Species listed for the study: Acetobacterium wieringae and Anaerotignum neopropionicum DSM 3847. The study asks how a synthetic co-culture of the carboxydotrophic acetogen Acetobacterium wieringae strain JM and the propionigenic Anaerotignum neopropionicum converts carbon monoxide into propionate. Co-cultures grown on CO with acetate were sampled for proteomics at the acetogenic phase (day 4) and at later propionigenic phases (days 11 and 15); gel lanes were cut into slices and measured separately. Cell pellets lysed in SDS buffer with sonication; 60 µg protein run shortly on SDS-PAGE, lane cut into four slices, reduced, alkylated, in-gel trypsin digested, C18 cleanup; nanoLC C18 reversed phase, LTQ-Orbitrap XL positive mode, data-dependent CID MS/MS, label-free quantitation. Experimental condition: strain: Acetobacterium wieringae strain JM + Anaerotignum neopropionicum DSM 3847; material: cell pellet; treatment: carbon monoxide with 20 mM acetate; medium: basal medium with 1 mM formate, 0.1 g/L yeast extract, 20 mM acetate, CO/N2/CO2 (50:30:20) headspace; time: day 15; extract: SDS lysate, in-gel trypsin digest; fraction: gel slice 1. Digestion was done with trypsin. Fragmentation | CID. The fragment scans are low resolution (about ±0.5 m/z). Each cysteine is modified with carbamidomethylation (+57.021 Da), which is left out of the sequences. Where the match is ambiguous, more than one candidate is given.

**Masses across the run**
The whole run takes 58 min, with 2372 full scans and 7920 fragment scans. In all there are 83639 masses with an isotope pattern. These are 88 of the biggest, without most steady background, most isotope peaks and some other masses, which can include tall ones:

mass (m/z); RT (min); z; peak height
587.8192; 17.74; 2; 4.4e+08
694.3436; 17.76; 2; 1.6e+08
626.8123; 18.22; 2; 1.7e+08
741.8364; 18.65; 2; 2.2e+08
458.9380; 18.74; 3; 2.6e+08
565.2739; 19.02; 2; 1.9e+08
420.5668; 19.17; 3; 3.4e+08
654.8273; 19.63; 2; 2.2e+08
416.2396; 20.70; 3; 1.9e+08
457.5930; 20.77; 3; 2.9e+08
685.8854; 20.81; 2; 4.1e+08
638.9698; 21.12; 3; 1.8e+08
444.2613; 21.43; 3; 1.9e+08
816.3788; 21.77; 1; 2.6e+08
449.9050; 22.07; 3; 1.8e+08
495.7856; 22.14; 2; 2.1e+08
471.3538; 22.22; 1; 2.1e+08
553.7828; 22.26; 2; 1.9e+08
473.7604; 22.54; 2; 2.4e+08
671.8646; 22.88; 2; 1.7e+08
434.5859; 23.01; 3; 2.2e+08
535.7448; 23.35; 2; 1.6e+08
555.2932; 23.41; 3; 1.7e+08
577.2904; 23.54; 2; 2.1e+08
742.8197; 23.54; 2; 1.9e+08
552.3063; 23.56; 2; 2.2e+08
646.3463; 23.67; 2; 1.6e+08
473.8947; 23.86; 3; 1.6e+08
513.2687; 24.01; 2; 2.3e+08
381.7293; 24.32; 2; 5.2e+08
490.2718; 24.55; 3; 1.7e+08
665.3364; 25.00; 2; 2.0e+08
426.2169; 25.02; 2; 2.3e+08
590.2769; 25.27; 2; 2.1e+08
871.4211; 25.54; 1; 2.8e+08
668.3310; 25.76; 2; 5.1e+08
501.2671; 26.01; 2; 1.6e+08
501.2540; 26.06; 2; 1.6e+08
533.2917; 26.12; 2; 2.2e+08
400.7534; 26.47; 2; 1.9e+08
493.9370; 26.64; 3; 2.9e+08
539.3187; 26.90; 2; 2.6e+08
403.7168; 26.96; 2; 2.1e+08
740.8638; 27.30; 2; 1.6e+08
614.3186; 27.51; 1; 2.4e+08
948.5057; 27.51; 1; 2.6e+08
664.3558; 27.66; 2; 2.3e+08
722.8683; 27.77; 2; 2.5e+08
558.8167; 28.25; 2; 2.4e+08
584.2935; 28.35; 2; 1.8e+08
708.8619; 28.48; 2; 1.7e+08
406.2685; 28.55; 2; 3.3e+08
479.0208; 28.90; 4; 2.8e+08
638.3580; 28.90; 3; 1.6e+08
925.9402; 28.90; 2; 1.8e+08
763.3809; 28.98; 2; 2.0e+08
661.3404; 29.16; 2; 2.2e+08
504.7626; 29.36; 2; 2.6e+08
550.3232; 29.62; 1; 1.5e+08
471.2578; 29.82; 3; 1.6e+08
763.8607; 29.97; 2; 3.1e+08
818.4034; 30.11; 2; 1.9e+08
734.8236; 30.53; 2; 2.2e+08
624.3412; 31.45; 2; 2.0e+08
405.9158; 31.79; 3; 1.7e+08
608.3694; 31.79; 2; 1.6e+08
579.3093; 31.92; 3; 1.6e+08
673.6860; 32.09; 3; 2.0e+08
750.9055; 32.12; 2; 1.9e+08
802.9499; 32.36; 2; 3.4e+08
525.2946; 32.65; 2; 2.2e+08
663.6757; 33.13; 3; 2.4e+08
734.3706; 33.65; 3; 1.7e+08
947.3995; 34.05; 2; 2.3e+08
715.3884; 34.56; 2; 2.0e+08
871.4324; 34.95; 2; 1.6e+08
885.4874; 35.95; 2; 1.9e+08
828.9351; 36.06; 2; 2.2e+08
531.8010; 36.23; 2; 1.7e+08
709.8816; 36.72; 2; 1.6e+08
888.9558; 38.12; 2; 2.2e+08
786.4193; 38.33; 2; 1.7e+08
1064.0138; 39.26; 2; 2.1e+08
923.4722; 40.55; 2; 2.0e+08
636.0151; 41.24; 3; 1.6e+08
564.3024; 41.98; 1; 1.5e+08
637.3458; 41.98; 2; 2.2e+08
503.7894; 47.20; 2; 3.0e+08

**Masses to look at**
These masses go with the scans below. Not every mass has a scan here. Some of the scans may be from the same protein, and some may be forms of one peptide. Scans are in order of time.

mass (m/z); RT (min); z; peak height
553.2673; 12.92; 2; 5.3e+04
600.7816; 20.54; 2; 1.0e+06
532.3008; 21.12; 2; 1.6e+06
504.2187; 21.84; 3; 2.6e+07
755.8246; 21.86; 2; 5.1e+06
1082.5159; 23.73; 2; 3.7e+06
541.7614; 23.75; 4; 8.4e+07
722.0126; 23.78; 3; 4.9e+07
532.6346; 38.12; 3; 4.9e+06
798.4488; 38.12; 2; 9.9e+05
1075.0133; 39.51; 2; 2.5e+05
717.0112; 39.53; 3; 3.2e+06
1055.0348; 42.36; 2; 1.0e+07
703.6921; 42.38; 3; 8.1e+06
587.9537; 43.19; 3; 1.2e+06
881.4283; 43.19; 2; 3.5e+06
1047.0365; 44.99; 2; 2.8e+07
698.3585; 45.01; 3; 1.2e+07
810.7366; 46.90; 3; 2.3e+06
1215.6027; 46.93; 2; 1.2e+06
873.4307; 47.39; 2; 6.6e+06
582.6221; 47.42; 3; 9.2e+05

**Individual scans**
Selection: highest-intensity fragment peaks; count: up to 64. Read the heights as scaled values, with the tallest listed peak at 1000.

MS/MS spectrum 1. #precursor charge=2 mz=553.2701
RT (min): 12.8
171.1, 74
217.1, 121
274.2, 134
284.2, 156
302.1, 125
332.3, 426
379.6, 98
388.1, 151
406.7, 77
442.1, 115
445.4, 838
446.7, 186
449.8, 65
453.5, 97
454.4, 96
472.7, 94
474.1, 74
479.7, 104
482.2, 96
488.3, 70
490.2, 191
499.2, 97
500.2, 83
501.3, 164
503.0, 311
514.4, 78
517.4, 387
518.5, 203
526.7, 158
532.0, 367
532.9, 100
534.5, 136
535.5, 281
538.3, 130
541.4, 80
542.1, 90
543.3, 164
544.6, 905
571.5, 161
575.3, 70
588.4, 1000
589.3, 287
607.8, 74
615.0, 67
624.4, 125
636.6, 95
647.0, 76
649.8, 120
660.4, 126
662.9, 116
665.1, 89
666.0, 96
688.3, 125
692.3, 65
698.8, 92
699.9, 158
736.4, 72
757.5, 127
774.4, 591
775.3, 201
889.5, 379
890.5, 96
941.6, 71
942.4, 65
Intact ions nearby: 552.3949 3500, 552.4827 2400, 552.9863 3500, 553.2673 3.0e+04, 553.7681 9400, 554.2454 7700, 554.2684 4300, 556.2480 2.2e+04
Ion assignments: 332.3 is y_3 | 517.4 is y_5 | 588.4 is y_6 | 889.5 is y_8 | 445.4 is y_8++ | 503.0 is y_9++ | 217.1 is b_2 | 660.4 is b_6 | 490.2 is a_4 | 774.4 is y_7 or b_7 | 544.6 is parent-H2O++ | 890.5 is y_8 iso1
ID: TDDWAANGKK
Confidence: 0.99
Could also be: none
Source protein: Pyruvate:ferredoxin oxidoreductase (nifJ_3, A0A136WEC6, Anaerotignum neopropionicum)

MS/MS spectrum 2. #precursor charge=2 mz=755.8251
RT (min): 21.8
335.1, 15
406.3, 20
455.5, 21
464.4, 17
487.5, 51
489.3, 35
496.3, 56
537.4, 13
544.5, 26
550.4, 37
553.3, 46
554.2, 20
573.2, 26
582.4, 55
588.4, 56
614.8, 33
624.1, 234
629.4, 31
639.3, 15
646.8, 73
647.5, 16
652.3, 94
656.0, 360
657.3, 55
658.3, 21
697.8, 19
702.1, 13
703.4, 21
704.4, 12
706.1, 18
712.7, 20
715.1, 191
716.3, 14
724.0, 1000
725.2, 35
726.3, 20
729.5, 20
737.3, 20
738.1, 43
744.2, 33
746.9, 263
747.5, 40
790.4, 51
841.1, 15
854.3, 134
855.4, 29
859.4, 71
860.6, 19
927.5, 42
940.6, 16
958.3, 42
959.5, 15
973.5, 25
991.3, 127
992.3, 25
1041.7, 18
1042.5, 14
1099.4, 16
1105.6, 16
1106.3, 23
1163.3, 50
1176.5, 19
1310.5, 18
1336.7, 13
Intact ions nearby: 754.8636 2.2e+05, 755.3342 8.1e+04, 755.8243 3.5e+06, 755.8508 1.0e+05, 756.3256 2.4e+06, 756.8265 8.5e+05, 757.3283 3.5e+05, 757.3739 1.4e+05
Ion assignments: 406.3 is y_3 | 553.3 is y_4 | 652.3 is y_5 | 854.3 is y_7 | 991.3 is y_8 | 496.3 is y_8++ | 1106.3 is y_9 | 1163.3 is y_10 | 582.4 is y_10++ | 656.0 is y_11++ | 657.3 is b_6 | 744.2 is b_7 | 859.4 is b_8 | 958.3 is b_9 | 973.5 is y_8-H2O | 629.4 is a_6 | 746.9 is parent-H2O++ | 554.2 is y_4 iso1 | 658.3 is b_6 iso1 | 855.4 is y_7 iso1 | 860.6 is b_8 iso1 | 992.3 is y_8 iso1
ID: SIFGDHSDVM[Oxidation]ACR
Confidence: 0.99
Could also be: none
Source protein: Pyruvate:ferredoxin oxidoreductase (nifJ_3, A0A136WEC6, Anaerotignum neopropionicum)

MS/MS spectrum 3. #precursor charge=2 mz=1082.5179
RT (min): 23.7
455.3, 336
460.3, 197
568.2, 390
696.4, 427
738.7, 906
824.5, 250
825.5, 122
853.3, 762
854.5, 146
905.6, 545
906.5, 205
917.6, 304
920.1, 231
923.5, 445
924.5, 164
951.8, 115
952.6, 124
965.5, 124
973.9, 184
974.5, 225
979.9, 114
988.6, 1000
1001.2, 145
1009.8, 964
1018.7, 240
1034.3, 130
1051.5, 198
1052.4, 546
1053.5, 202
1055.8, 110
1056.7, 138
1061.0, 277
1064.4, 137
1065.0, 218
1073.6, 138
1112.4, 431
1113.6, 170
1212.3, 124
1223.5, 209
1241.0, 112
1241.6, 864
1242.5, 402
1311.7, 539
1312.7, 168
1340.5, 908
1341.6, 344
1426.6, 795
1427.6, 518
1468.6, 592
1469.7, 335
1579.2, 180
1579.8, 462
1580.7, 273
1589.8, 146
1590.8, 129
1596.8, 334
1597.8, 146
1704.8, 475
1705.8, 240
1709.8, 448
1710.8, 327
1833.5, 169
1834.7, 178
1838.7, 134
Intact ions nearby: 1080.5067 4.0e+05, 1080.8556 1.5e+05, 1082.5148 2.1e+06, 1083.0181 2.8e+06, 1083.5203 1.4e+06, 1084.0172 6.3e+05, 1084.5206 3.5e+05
Ion assignments: 460.3 is y_4 | 853.3 is y_7 | 952.6 is y_8 | 1112.4 is y_9 | 1241.6 is y_10 | 1340.5 is y_11 | 1468.6 is y_12 | 1596.8 is y_13 | 1709.8 is y_14 | 1838.7 is y_15 | 920.1 is y_15++ | 988.6 is y_16++ | 455.3 is b_4 | 568.2 is b_5 | 696.4 is b_6 | 824.5 is b_7 | 923.5 is b_8 | 1052.4 is b_9 | 1212.3 is b_10 | 1311.7 is b_11 | 1426.6 is b_12 | 1589.8 is b_13 | 1704.8 is b_14 | 917.6 is b_15++ | 1223.5 is y_10-H2O | 905.6 is b_8-H2O | 1073.6 is parent-H2O++ | 825.5 is b_7 iso1 | 854.5 is y_7 iso1 | 924.5 is b_8 iso1 | 1053.5 is b_9 iso1 | 1113.6 is y_9 iso1 | 1242.5 is y_10 iso1 | 1312.7 is b_11 iso1 | 1341.6 is y_11 iso1 | 1427.6 is b_12 iso1 | 1469.7 is y_12 iso1 | 1590.8 is b_13 iso1 | 1597.8 is y_13 iso1 | 1705.8 is b_14 iso1 | 1710.8 is y_14 iso1
ID: TSHEIQKVECVDYDELAK
Confidence: 0.99
Could also be: none
Source protein: Pyruvate:ferredoxin oxidoreductase (nifJ_3, A0A136WEC6, Anaerotignum neopropionicum)

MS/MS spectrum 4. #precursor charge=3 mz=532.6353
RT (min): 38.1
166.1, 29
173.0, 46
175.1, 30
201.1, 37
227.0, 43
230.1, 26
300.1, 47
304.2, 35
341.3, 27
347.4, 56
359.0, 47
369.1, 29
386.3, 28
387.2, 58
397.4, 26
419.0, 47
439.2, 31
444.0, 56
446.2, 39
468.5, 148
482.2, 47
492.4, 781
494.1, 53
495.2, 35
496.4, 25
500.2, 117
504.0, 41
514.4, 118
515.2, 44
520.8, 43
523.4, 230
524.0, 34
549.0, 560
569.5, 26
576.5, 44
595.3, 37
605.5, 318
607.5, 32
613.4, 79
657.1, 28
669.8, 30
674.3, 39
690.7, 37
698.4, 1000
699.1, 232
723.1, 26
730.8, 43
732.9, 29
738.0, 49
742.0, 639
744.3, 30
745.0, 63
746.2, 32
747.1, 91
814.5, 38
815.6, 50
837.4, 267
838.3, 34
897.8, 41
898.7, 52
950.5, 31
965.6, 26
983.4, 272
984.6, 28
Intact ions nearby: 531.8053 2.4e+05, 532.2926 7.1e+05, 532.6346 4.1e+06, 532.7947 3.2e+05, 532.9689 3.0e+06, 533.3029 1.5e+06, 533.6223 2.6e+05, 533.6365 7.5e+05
Ion assignments: 175.1 is y_1 | 446.2 is y_4 | 444.0 is y_8++ | 983.4 is y_9 | 492.4 is y_9++ | 549.0 is y_10++ | 605.5 is y_11++ | 698.4 is y_13++ | 742.0 is y_14++ | 201.1 is b_2 | 387.2 is b_4 | 500.2 is b_5 | 613.4 is b_6 | 595.3 is b_6-H2O | 230.1 is a_3 | 984.6 is y_9 iso1
ID: ISGELLPGVFHVTAR
Confidence: 0.99
Could also be: none
Source protein: Pyruvate:ferredoxin oxidoreductase (nifJ_3, A0A136WEC6, Anaerotignum neopropionicum)

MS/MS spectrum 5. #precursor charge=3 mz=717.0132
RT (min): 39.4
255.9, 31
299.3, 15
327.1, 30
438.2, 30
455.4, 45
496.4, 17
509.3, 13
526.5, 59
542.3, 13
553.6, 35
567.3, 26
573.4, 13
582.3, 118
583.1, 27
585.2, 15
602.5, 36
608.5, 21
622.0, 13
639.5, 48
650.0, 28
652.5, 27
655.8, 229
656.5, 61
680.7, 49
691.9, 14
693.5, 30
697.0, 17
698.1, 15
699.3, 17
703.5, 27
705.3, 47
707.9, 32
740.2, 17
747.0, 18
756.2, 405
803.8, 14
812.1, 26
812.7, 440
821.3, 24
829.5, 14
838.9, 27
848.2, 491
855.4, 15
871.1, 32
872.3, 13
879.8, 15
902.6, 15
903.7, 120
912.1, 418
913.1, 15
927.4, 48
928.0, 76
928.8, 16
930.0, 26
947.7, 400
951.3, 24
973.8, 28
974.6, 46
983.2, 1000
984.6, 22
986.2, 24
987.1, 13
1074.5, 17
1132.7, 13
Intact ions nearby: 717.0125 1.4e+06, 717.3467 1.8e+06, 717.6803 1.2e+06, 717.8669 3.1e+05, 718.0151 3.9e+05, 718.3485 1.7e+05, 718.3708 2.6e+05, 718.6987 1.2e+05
Ion assignments: 652.5 is y_5 | 582.3 is y_10++ | 756.2 is y_13++ | 812.7 is y_14++ | 848.2 is y_15++ | 912.1 is y_16++ | 947.7 is y_17++ | 983.2 is y_18++ | 455.4 is b_5 | 526.5 is b_6 | 639.5 is b_7 | 655.8 is y_11++ or y_18+++
ID: ALAAQALSIFGDHSDVM[Oxidation]ACR
Confidence: 0.99
Could also be: none
Source protein: Pyruvate:ferredoxin oxidoreductase (nifJ_3, A0A136WEC6, Anaerotignum neopropionicum)

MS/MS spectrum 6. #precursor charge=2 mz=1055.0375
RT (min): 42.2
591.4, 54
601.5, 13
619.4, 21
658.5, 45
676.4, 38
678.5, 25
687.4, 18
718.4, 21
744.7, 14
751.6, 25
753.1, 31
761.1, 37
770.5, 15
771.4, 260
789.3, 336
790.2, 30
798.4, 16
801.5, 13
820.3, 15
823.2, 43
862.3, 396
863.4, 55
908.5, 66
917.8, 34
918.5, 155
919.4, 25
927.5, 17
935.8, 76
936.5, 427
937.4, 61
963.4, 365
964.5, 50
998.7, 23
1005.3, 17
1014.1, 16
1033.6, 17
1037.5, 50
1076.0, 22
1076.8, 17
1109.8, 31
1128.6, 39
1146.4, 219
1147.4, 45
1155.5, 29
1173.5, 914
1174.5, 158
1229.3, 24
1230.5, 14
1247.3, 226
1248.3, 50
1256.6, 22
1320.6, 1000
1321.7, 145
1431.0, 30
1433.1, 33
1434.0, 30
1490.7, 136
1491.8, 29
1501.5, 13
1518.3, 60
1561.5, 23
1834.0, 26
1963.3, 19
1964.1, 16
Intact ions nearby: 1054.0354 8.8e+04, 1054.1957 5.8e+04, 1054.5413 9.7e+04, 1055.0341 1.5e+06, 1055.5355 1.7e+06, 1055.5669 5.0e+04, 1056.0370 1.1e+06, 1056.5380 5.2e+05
Ion assignments: 862.3 is y_8 | 963.4 is y_9 | 1173.5 is y_11 | 1320.6 is y_12 | 1490.7 is y_14 | 619.4 is b_6 | 676.4 is b_7 | 789.3 is b_8 | 936.5 is b_9 | 1033.6 is b_10 | 1834.0 is b_18 | 1155.5 is y_11-H2O | 771.4 is b_8-H2O | 918.5 is b_9-H2O | 1128.6 is b_11-H2O | 908.5 is a_9 | 790.2 is b_8 iso1 | 863.4 is y_8 iso1 | 937.4 is b_9 iso1 | 964.5 is y_9 iso1 | 1174.5 is y_11 iso1 | 1321.7 is y_12 iso1 | 1491.8 is y_14 iso1
ID: AFTEVAGIFPITPSSPM[Oxidation]AEK
Confidence: 0.99
Could also be: none
Source protein: Pyruvate:ferredoxin oxidoreductase (nifJ_3, A0A136WEC6, Anaerotignum neopropionicum)

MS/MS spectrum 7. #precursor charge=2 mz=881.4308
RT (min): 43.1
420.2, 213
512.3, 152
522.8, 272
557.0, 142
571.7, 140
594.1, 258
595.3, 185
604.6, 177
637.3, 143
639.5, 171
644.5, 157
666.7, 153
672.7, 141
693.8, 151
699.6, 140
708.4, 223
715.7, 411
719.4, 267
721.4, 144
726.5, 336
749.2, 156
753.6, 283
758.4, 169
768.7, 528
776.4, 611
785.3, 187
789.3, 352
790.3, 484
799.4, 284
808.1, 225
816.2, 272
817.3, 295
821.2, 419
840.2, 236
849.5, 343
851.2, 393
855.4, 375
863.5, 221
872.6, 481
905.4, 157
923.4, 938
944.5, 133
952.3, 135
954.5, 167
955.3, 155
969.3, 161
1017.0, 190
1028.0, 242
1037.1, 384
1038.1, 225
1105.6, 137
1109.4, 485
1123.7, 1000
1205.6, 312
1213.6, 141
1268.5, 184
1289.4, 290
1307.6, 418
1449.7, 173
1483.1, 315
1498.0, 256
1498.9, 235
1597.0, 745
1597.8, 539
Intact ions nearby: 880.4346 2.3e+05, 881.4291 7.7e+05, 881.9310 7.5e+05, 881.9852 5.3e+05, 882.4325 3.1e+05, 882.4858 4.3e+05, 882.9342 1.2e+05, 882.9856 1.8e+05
Ion assignments: 719.4 is y_6 | 776.4 is y_7 | 923.4 is y_8 | 1123.7 is y_10 | 1307.6 is y_12 | 789.3 is y_15++ | 639.5 is b_7 | 726.5 is b_8 | 1498.0 is b_15 | 1597.0 is b_16 | 758.4 is y_7-H2O | 905.4 is y_8-H2O | 1105.6 is y_10-H2O | 708.4 is b_8-H2O | 872.6 is parent-H2O++ | 1498.9 is b_15 iso1 | 1597.8 is b_16 iso1
ID: ALAAQALSIFGDHSDVM[Oxidation]
Confidence: 0.99
Could also be: none
Source protein: Pyruvate:ferredoxin oxidoreductase (nifJ_3, A0A136WEC6, Anaerotignum neopropionicum)

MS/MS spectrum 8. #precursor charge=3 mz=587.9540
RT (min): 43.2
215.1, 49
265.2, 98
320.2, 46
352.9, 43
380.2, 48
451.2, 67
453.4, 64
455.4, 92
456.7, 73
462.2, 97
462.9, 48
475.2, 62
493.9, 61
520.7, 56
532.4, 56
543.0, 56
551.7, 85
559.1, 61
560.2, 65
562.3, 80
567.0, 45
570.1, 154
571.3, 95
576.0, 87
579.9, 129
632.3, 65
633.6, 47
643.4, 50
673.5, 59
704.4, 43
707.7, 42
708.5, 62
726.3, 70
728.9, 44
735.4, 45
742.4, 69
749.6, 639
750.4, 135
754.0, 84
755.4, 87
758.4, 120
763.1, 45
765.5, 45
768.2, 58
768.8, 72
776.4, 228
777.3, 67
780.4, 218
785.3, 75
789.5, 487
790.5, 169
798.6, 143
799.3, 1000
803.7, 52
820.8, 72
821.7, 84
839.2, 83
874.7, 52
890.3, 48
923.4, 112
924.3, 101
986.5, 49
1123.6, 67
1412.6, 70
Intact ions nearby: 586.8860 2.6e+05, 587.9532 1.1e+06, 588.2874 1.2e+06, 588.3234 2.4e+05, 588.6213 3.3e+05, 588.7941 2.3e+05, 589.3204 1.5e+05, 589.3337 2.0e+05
The same neutral mass as scan 7, in a different charge state and at about the same time. Shared peaks include that scan's y_7, y_8, y_10 and y_15++.
Ion assignments: 265.2 is y_2 | 380.2 is y_3 | 776.4 is y_7 | 923.4 is y_8 | 462.2 is y_8++ | 1123.6 is y_10 | 562.3 is y_10++ | 754.0 is y_14++ | 789.5 is y_15++ | 455.4 is b_5 | 493.9 is b_10++ | 579.9 is b_12++ | 749.6 is b_15++ | 799.3 is b_16++ | 758.4 is y_7-H2O | 453.4 is y_8-H2O++ | 780.4 is y_15-H2O++ | 708.5 is b_8-H2O | 821.7 is b_9-H2O | 777.3 is y_7 iso1
ID: ALAAQALSIFGDHSDVM[Oxidation]
Confidence: 0.99
Could also be: none
Source protein: Pyruvate:ferredoxin oxidoreductase (nifJ_3, A0A136WEC6, Anaerotignum neopropionicum)

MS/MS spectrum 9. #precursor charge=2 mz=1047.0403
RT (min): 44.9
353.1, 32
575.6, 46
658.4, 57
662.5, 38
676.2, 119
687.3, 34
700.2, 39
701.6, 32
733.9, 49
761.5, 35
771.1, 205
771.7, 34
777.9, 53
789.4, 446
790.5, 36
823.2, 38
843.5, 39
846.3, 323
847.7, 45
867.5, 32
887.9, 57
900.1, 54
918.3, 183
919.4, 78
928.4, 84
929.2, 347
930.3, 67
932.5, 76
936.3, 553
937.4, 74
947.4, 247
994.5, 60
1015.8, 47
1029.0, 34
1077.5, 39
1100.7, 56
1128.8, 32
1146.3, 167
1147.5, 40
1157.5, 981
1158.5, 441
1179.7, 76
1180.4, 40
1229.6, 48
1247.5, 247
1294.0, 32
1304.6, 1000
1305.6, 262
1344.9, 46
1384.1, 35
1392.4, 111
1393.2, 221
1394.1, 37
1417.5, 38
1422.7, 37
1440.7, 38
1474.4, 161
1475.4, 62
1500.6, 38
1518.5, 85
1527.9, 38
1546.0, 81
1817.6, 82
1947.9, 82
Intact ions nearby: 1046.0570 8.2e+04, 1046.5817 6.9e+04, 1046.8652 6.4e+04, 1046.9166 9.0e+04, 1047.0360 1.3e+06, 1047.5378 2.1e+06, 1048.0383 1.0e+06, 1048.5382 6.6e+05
Compared with scan 6, the neutral mass is about 15.99 Da lighter. Recurring here: that scan's b_7, b_8 and b_9. Moved by the same mass: scan 6's b_18 to 1817.6, y_8 to 846.3, y_9 to 947.4, y_11 to 1157.5, y_12 to 1304.6.
Ion assignments: 846.3 is y_8 | 947.4 is y_9 | 1157.5 is y_11 | 1304.6 is y_12 | 1417.5 is y_13 | 1474.4 is y_14 | 676.2 is b_7 | 789.4 is b_8 | 936.3 is b_9 | 1146.3 is b_11 | 1247.5 is b_12 | 1518.5 is b_15 | 1817.6 is b_18 | 658.4 is b_7-H2O | 771.1 is b_8-H2O | 918.3 is b_9-H2O | 1229.6 is b_12-H2O | 1500.6 is b_15-H2O | 761.5 is a_8 | 929.2 is y_18-H2O++ or y_9-H2O | 790.5 is b_8 iso1 | 919.4 is b_9-H2O iso1 | 937.4 is b_9 iso1 | 1147.5 is b_11 iso1 | 1158.5 is y_11 iso1 | 1305.6 is y_12 iso1 | 1475.4 is y_14 iso1
ID: AFTEVAGIFPITPSSPMAEK
Confidence: 0.99
Could also be: none
Source protein: Pyruvate:ferredoxin oxidoreductase (nifJ_3, A0A136WEC6, Anaerotignum neopropionicum)

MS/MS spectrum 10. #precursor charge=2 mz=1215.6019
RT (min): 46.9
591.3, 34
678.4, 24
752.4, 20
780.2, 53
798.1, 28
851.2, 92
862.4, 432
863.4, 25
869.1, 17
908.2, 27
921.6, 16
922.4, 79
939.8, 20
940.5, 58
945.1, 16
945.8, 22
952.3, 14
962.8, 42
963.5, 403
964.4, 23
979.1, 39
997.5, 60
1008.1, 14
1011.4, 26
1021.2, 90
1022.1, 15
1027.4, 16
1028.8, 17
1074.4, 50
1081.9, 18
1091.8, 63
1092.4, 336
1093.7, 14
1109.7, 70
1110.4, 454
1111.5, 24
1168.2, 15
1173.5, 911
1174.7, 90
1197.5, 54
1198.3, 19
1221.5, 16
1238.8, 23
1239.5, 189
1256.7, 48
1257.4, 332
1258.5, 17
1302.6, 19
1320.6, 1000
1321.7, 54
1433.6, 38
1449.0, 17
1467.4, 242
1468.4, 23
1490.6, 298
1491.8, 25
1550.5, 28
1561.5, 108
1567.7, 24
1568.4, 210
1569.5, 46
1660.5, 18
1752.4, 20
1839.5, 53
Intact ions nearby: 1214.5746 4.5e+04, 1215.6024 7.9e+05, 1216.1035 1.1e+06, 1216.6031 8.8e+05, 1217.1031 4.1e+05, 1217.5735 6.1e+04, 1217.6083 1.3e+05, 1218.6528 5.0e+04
Compared with scan 6, the neutral mass is about 321.13 Da heavier. Shared peaks include scan 6's y_8, y_9, y_11, y_12 and y_14. Shifted by that mass: scan 6's b_6 to 940.5 (b_9 here), b_7 to 997.5 (b_10 here), b_8 to 1110.4 (b_11 here), b_9 to 1257.4 (b_12 here).
Ion assignments: 591.3 is y_5 | 678.4 is y_6 | 862.4 is y_8 | 963.5 is y_9 | 1173.5 is y_11 | 1320.6 is y_12 | 1433.6 is y_13 | 1490.6 is y_14 | 1561.5 is y_15 | 945.8 is y_18++ | 940.5 is b_9 | 997.5 is b_10 | 1110.4 is b_11 | 1257.4 is b_12 | 1467.4 is b_14 | 1568.4 is b_15 | 851.2 is b_8-H2O | 922.4 is b_9-H2O | 1092.4 is b_11-H2O | 1239.5 is b_12-H2O | 1550.5 is b_15-H2O | 863.4 is y_8 iso1 | 964.4 is y_9 iso1 | 1111.5 is b_11 iso1 | 1258.5 is b_12 iso1 | 1321.7 is y_12 iso1 | 1468.4 is b_14 iso1 | 1491.8 is y_14 iso1 | 1569.5 is b_15 iso1
ID: ASYAFTEVAGIFPITPSSPM[Oxidation]AEK
Confidence: 0.99
Could also be: none
Source protein: Pyruvate:ferredoxin oxidoreductase (nifJ_3, A0A136WEC6, Anaerotignum neopropionicum)

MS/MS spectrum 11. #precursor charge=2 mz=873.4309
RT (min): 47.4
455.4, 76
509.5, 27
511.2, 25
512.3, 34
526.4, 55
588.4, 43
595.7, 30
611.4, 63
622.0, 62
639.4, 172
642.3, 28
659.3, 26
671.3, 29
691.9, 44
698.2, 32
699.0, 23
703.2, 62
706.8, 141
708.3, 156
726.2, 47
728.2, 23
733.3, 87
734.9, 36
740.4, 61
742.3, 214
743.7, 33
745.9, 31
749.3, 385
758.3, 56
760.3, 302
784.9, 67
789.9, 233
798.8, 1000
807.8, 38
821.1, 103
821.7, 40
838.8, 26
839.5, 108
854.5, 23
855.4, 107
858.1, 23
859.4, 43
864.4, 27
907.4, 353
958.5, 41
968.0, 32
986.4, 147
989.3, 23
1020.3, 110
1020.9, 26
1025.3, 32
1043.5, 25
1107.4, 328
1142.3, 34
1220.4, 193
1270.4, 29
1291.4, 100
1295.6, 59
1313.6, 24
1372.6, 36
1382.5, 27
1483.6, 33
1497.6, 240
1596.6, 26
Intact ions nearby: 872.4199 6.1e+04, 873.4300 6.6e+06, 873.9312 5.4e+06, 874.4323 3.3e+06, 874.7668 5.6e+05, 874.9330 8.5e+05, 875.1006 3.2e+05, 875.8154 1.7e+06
Compared with scan 8, this peptide measures about 15.99 Da lighter. The peaks in common include that scan's b_15++ and b_16++. Moved by the same mass, divided by the ion's charge: that scan's y_7 to 760.3, y_8 to 907.4, y_10 to 1107.4, y_14++ to 745.9.
Ion assignments: 703.2 is y_6 | 760.3 is y_7 | 907.4 is y_8 | 1020.3 is y_9 | 1107.4 is y_10 | 1220.4 is y_11 | 1291.4 is y_12 | 745.9 is y_14++ | 526.4 is b_6 | 639.4 is b_7 | 726.2 is b_8 | 839.5 is b_9 | 986.4 is b_10 | 1043.5 is b_11 | 1295.6 is b_13 | 1382.5 is b_14 | 1497.6 is b_15 | 749.3 is b_15++ | 1596.6 is b_16 | 798.8 is b_16++ | 742.3 is y_7-H2O | 708.3 is b_8-H2O | 789.9 is b_16-H2O++ | 611.4 is a_7 | 864.4 is parent-H2O++
ID: ALAAQALSIFGDHSDVM
Confidence: 0.99
Could also be: none
Source protein: Pyruvate:ferredoxin oxidoreductase (nifJ_3, A0A136WEC6, Anaerotignum neopropionicum)

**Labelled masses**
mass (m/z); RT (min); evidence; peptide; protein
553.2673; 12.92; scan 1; TDDWAANGKK; Pyruvate:ferredoxin oxidoreductase (A0A136WEC6)
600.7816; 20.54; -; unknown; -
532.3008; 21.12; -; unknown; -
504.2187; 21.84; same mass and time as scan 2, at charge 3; SIFGDHSDVM[Oxidation]ACR; Pyruvate:ferredoxin oxidoreductase (A0A136WEC6)
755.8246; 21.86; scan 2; SIFGDHSDVM[Oxidation]ACR; Pyruvate:ferredoxin oxidoreductase (A0A136WEC6)
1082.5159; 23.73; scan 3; TSHEIQKVECVDYDELAK; Pyruvate:ferredoxin oxidoreductase (A0A136WEC6)
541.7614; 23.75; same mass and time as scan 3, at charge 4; TSHEIQKVECVDYDELAK; Pyruvate:ferredoxin oxidoreductase (A0A136WEC6)
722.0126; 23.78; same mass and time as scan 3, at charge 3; TSHEIQKVECVDYDELAK; Pyruvate:ferredoxin oxidoreductase (A0A136WEC6)
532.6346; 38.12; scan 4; ISGELLPGVFHVTAR; Pyruvate:ferredoxin oxidoreductase (A0A136WEC6)
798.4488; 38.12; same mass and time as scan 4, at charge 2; ISGELLPGVFHVTAR; Pyruvate:ferredoxin oxidoreductase (A0A136WEC6)
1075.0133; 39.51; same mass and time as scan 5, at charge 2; ALAAQALSIFGDHSDVM[Oxidation]ACR; Pyruvate:ferredoxin oxidoreductase (A0A136WEC6)
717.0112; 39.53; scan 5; ALAAQALSIFGDHSDVM[Oxidation]ACR; Pyruvate:ferredoxin oxidoreductase (A0A136WEC6)
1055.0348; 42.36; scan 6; AFTEVAGIFPITPSSPM[Oxidation]AEK; Pyruvate:ferredoxin oxidoreductase (A0A136WEC6)
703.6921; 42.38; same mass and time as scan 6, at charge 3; AFTEVAGIFPITPSSPM[Oxidation]AEK; Pyruvate:ferredoxin oxidoreductase (A0A136WEC6)
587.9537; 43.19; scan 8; ALAAQALSIFGDHSDVM[Oxidation]; Pyruvate:ferredoxin oxidoreductase (A0A136WEC6)
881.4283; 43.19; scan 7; ALAAQALSIFGDHSDVM[Oxidation]; Pyruvate:ferredoxin oxidoreductase (A0A136WEC6)
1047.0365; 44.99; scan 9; AFTEVAGIFPITPSSPMAEK; Pyruvate:ferredoxin oxidoreductase (A0A136WEC6)
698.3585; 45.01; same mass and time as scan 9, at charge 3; AFTEVAGIFPITPSSPMAEK; Pyruvate:ferredoxin oxidoreductase (A0A136WEC6)
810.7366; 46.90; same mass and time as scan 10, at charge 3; ASYAFTEVAGIFPITPSSPM[Oxidation]AEK; Pyruvate:ferredoxin oxidoreductase (A0A136WEC6)
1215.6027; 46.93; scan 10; ASYAFTEVAGIFPITPSSPM[Oxidation]AEK; Pyruvate:ferredoxin oxidoreductase (A0A136WEC6)
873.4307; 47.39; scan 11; ALAAQALSIFGDHSDVM; Pyruvate:ferredoxin oxidoreductase (A0A136WEC6)
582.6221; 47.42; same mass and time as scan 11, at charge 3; ALAAQALSIFGDHSDVM; Pyruvate:ferredoxin oxidoreductase (A0A136WEC6)

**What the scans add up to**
- Scans 1, 2, 3, 4, 5, 6, 7, 8, 9, 10 and 11: 8 peptides of Pyruvate:ferredoxin oxidoreductase (nifJ_3, A0A136WEC6, Anaerotignum neopropionicum). These scans cover residues 17-49, 100-134 and 176-193 of its 1175 residues.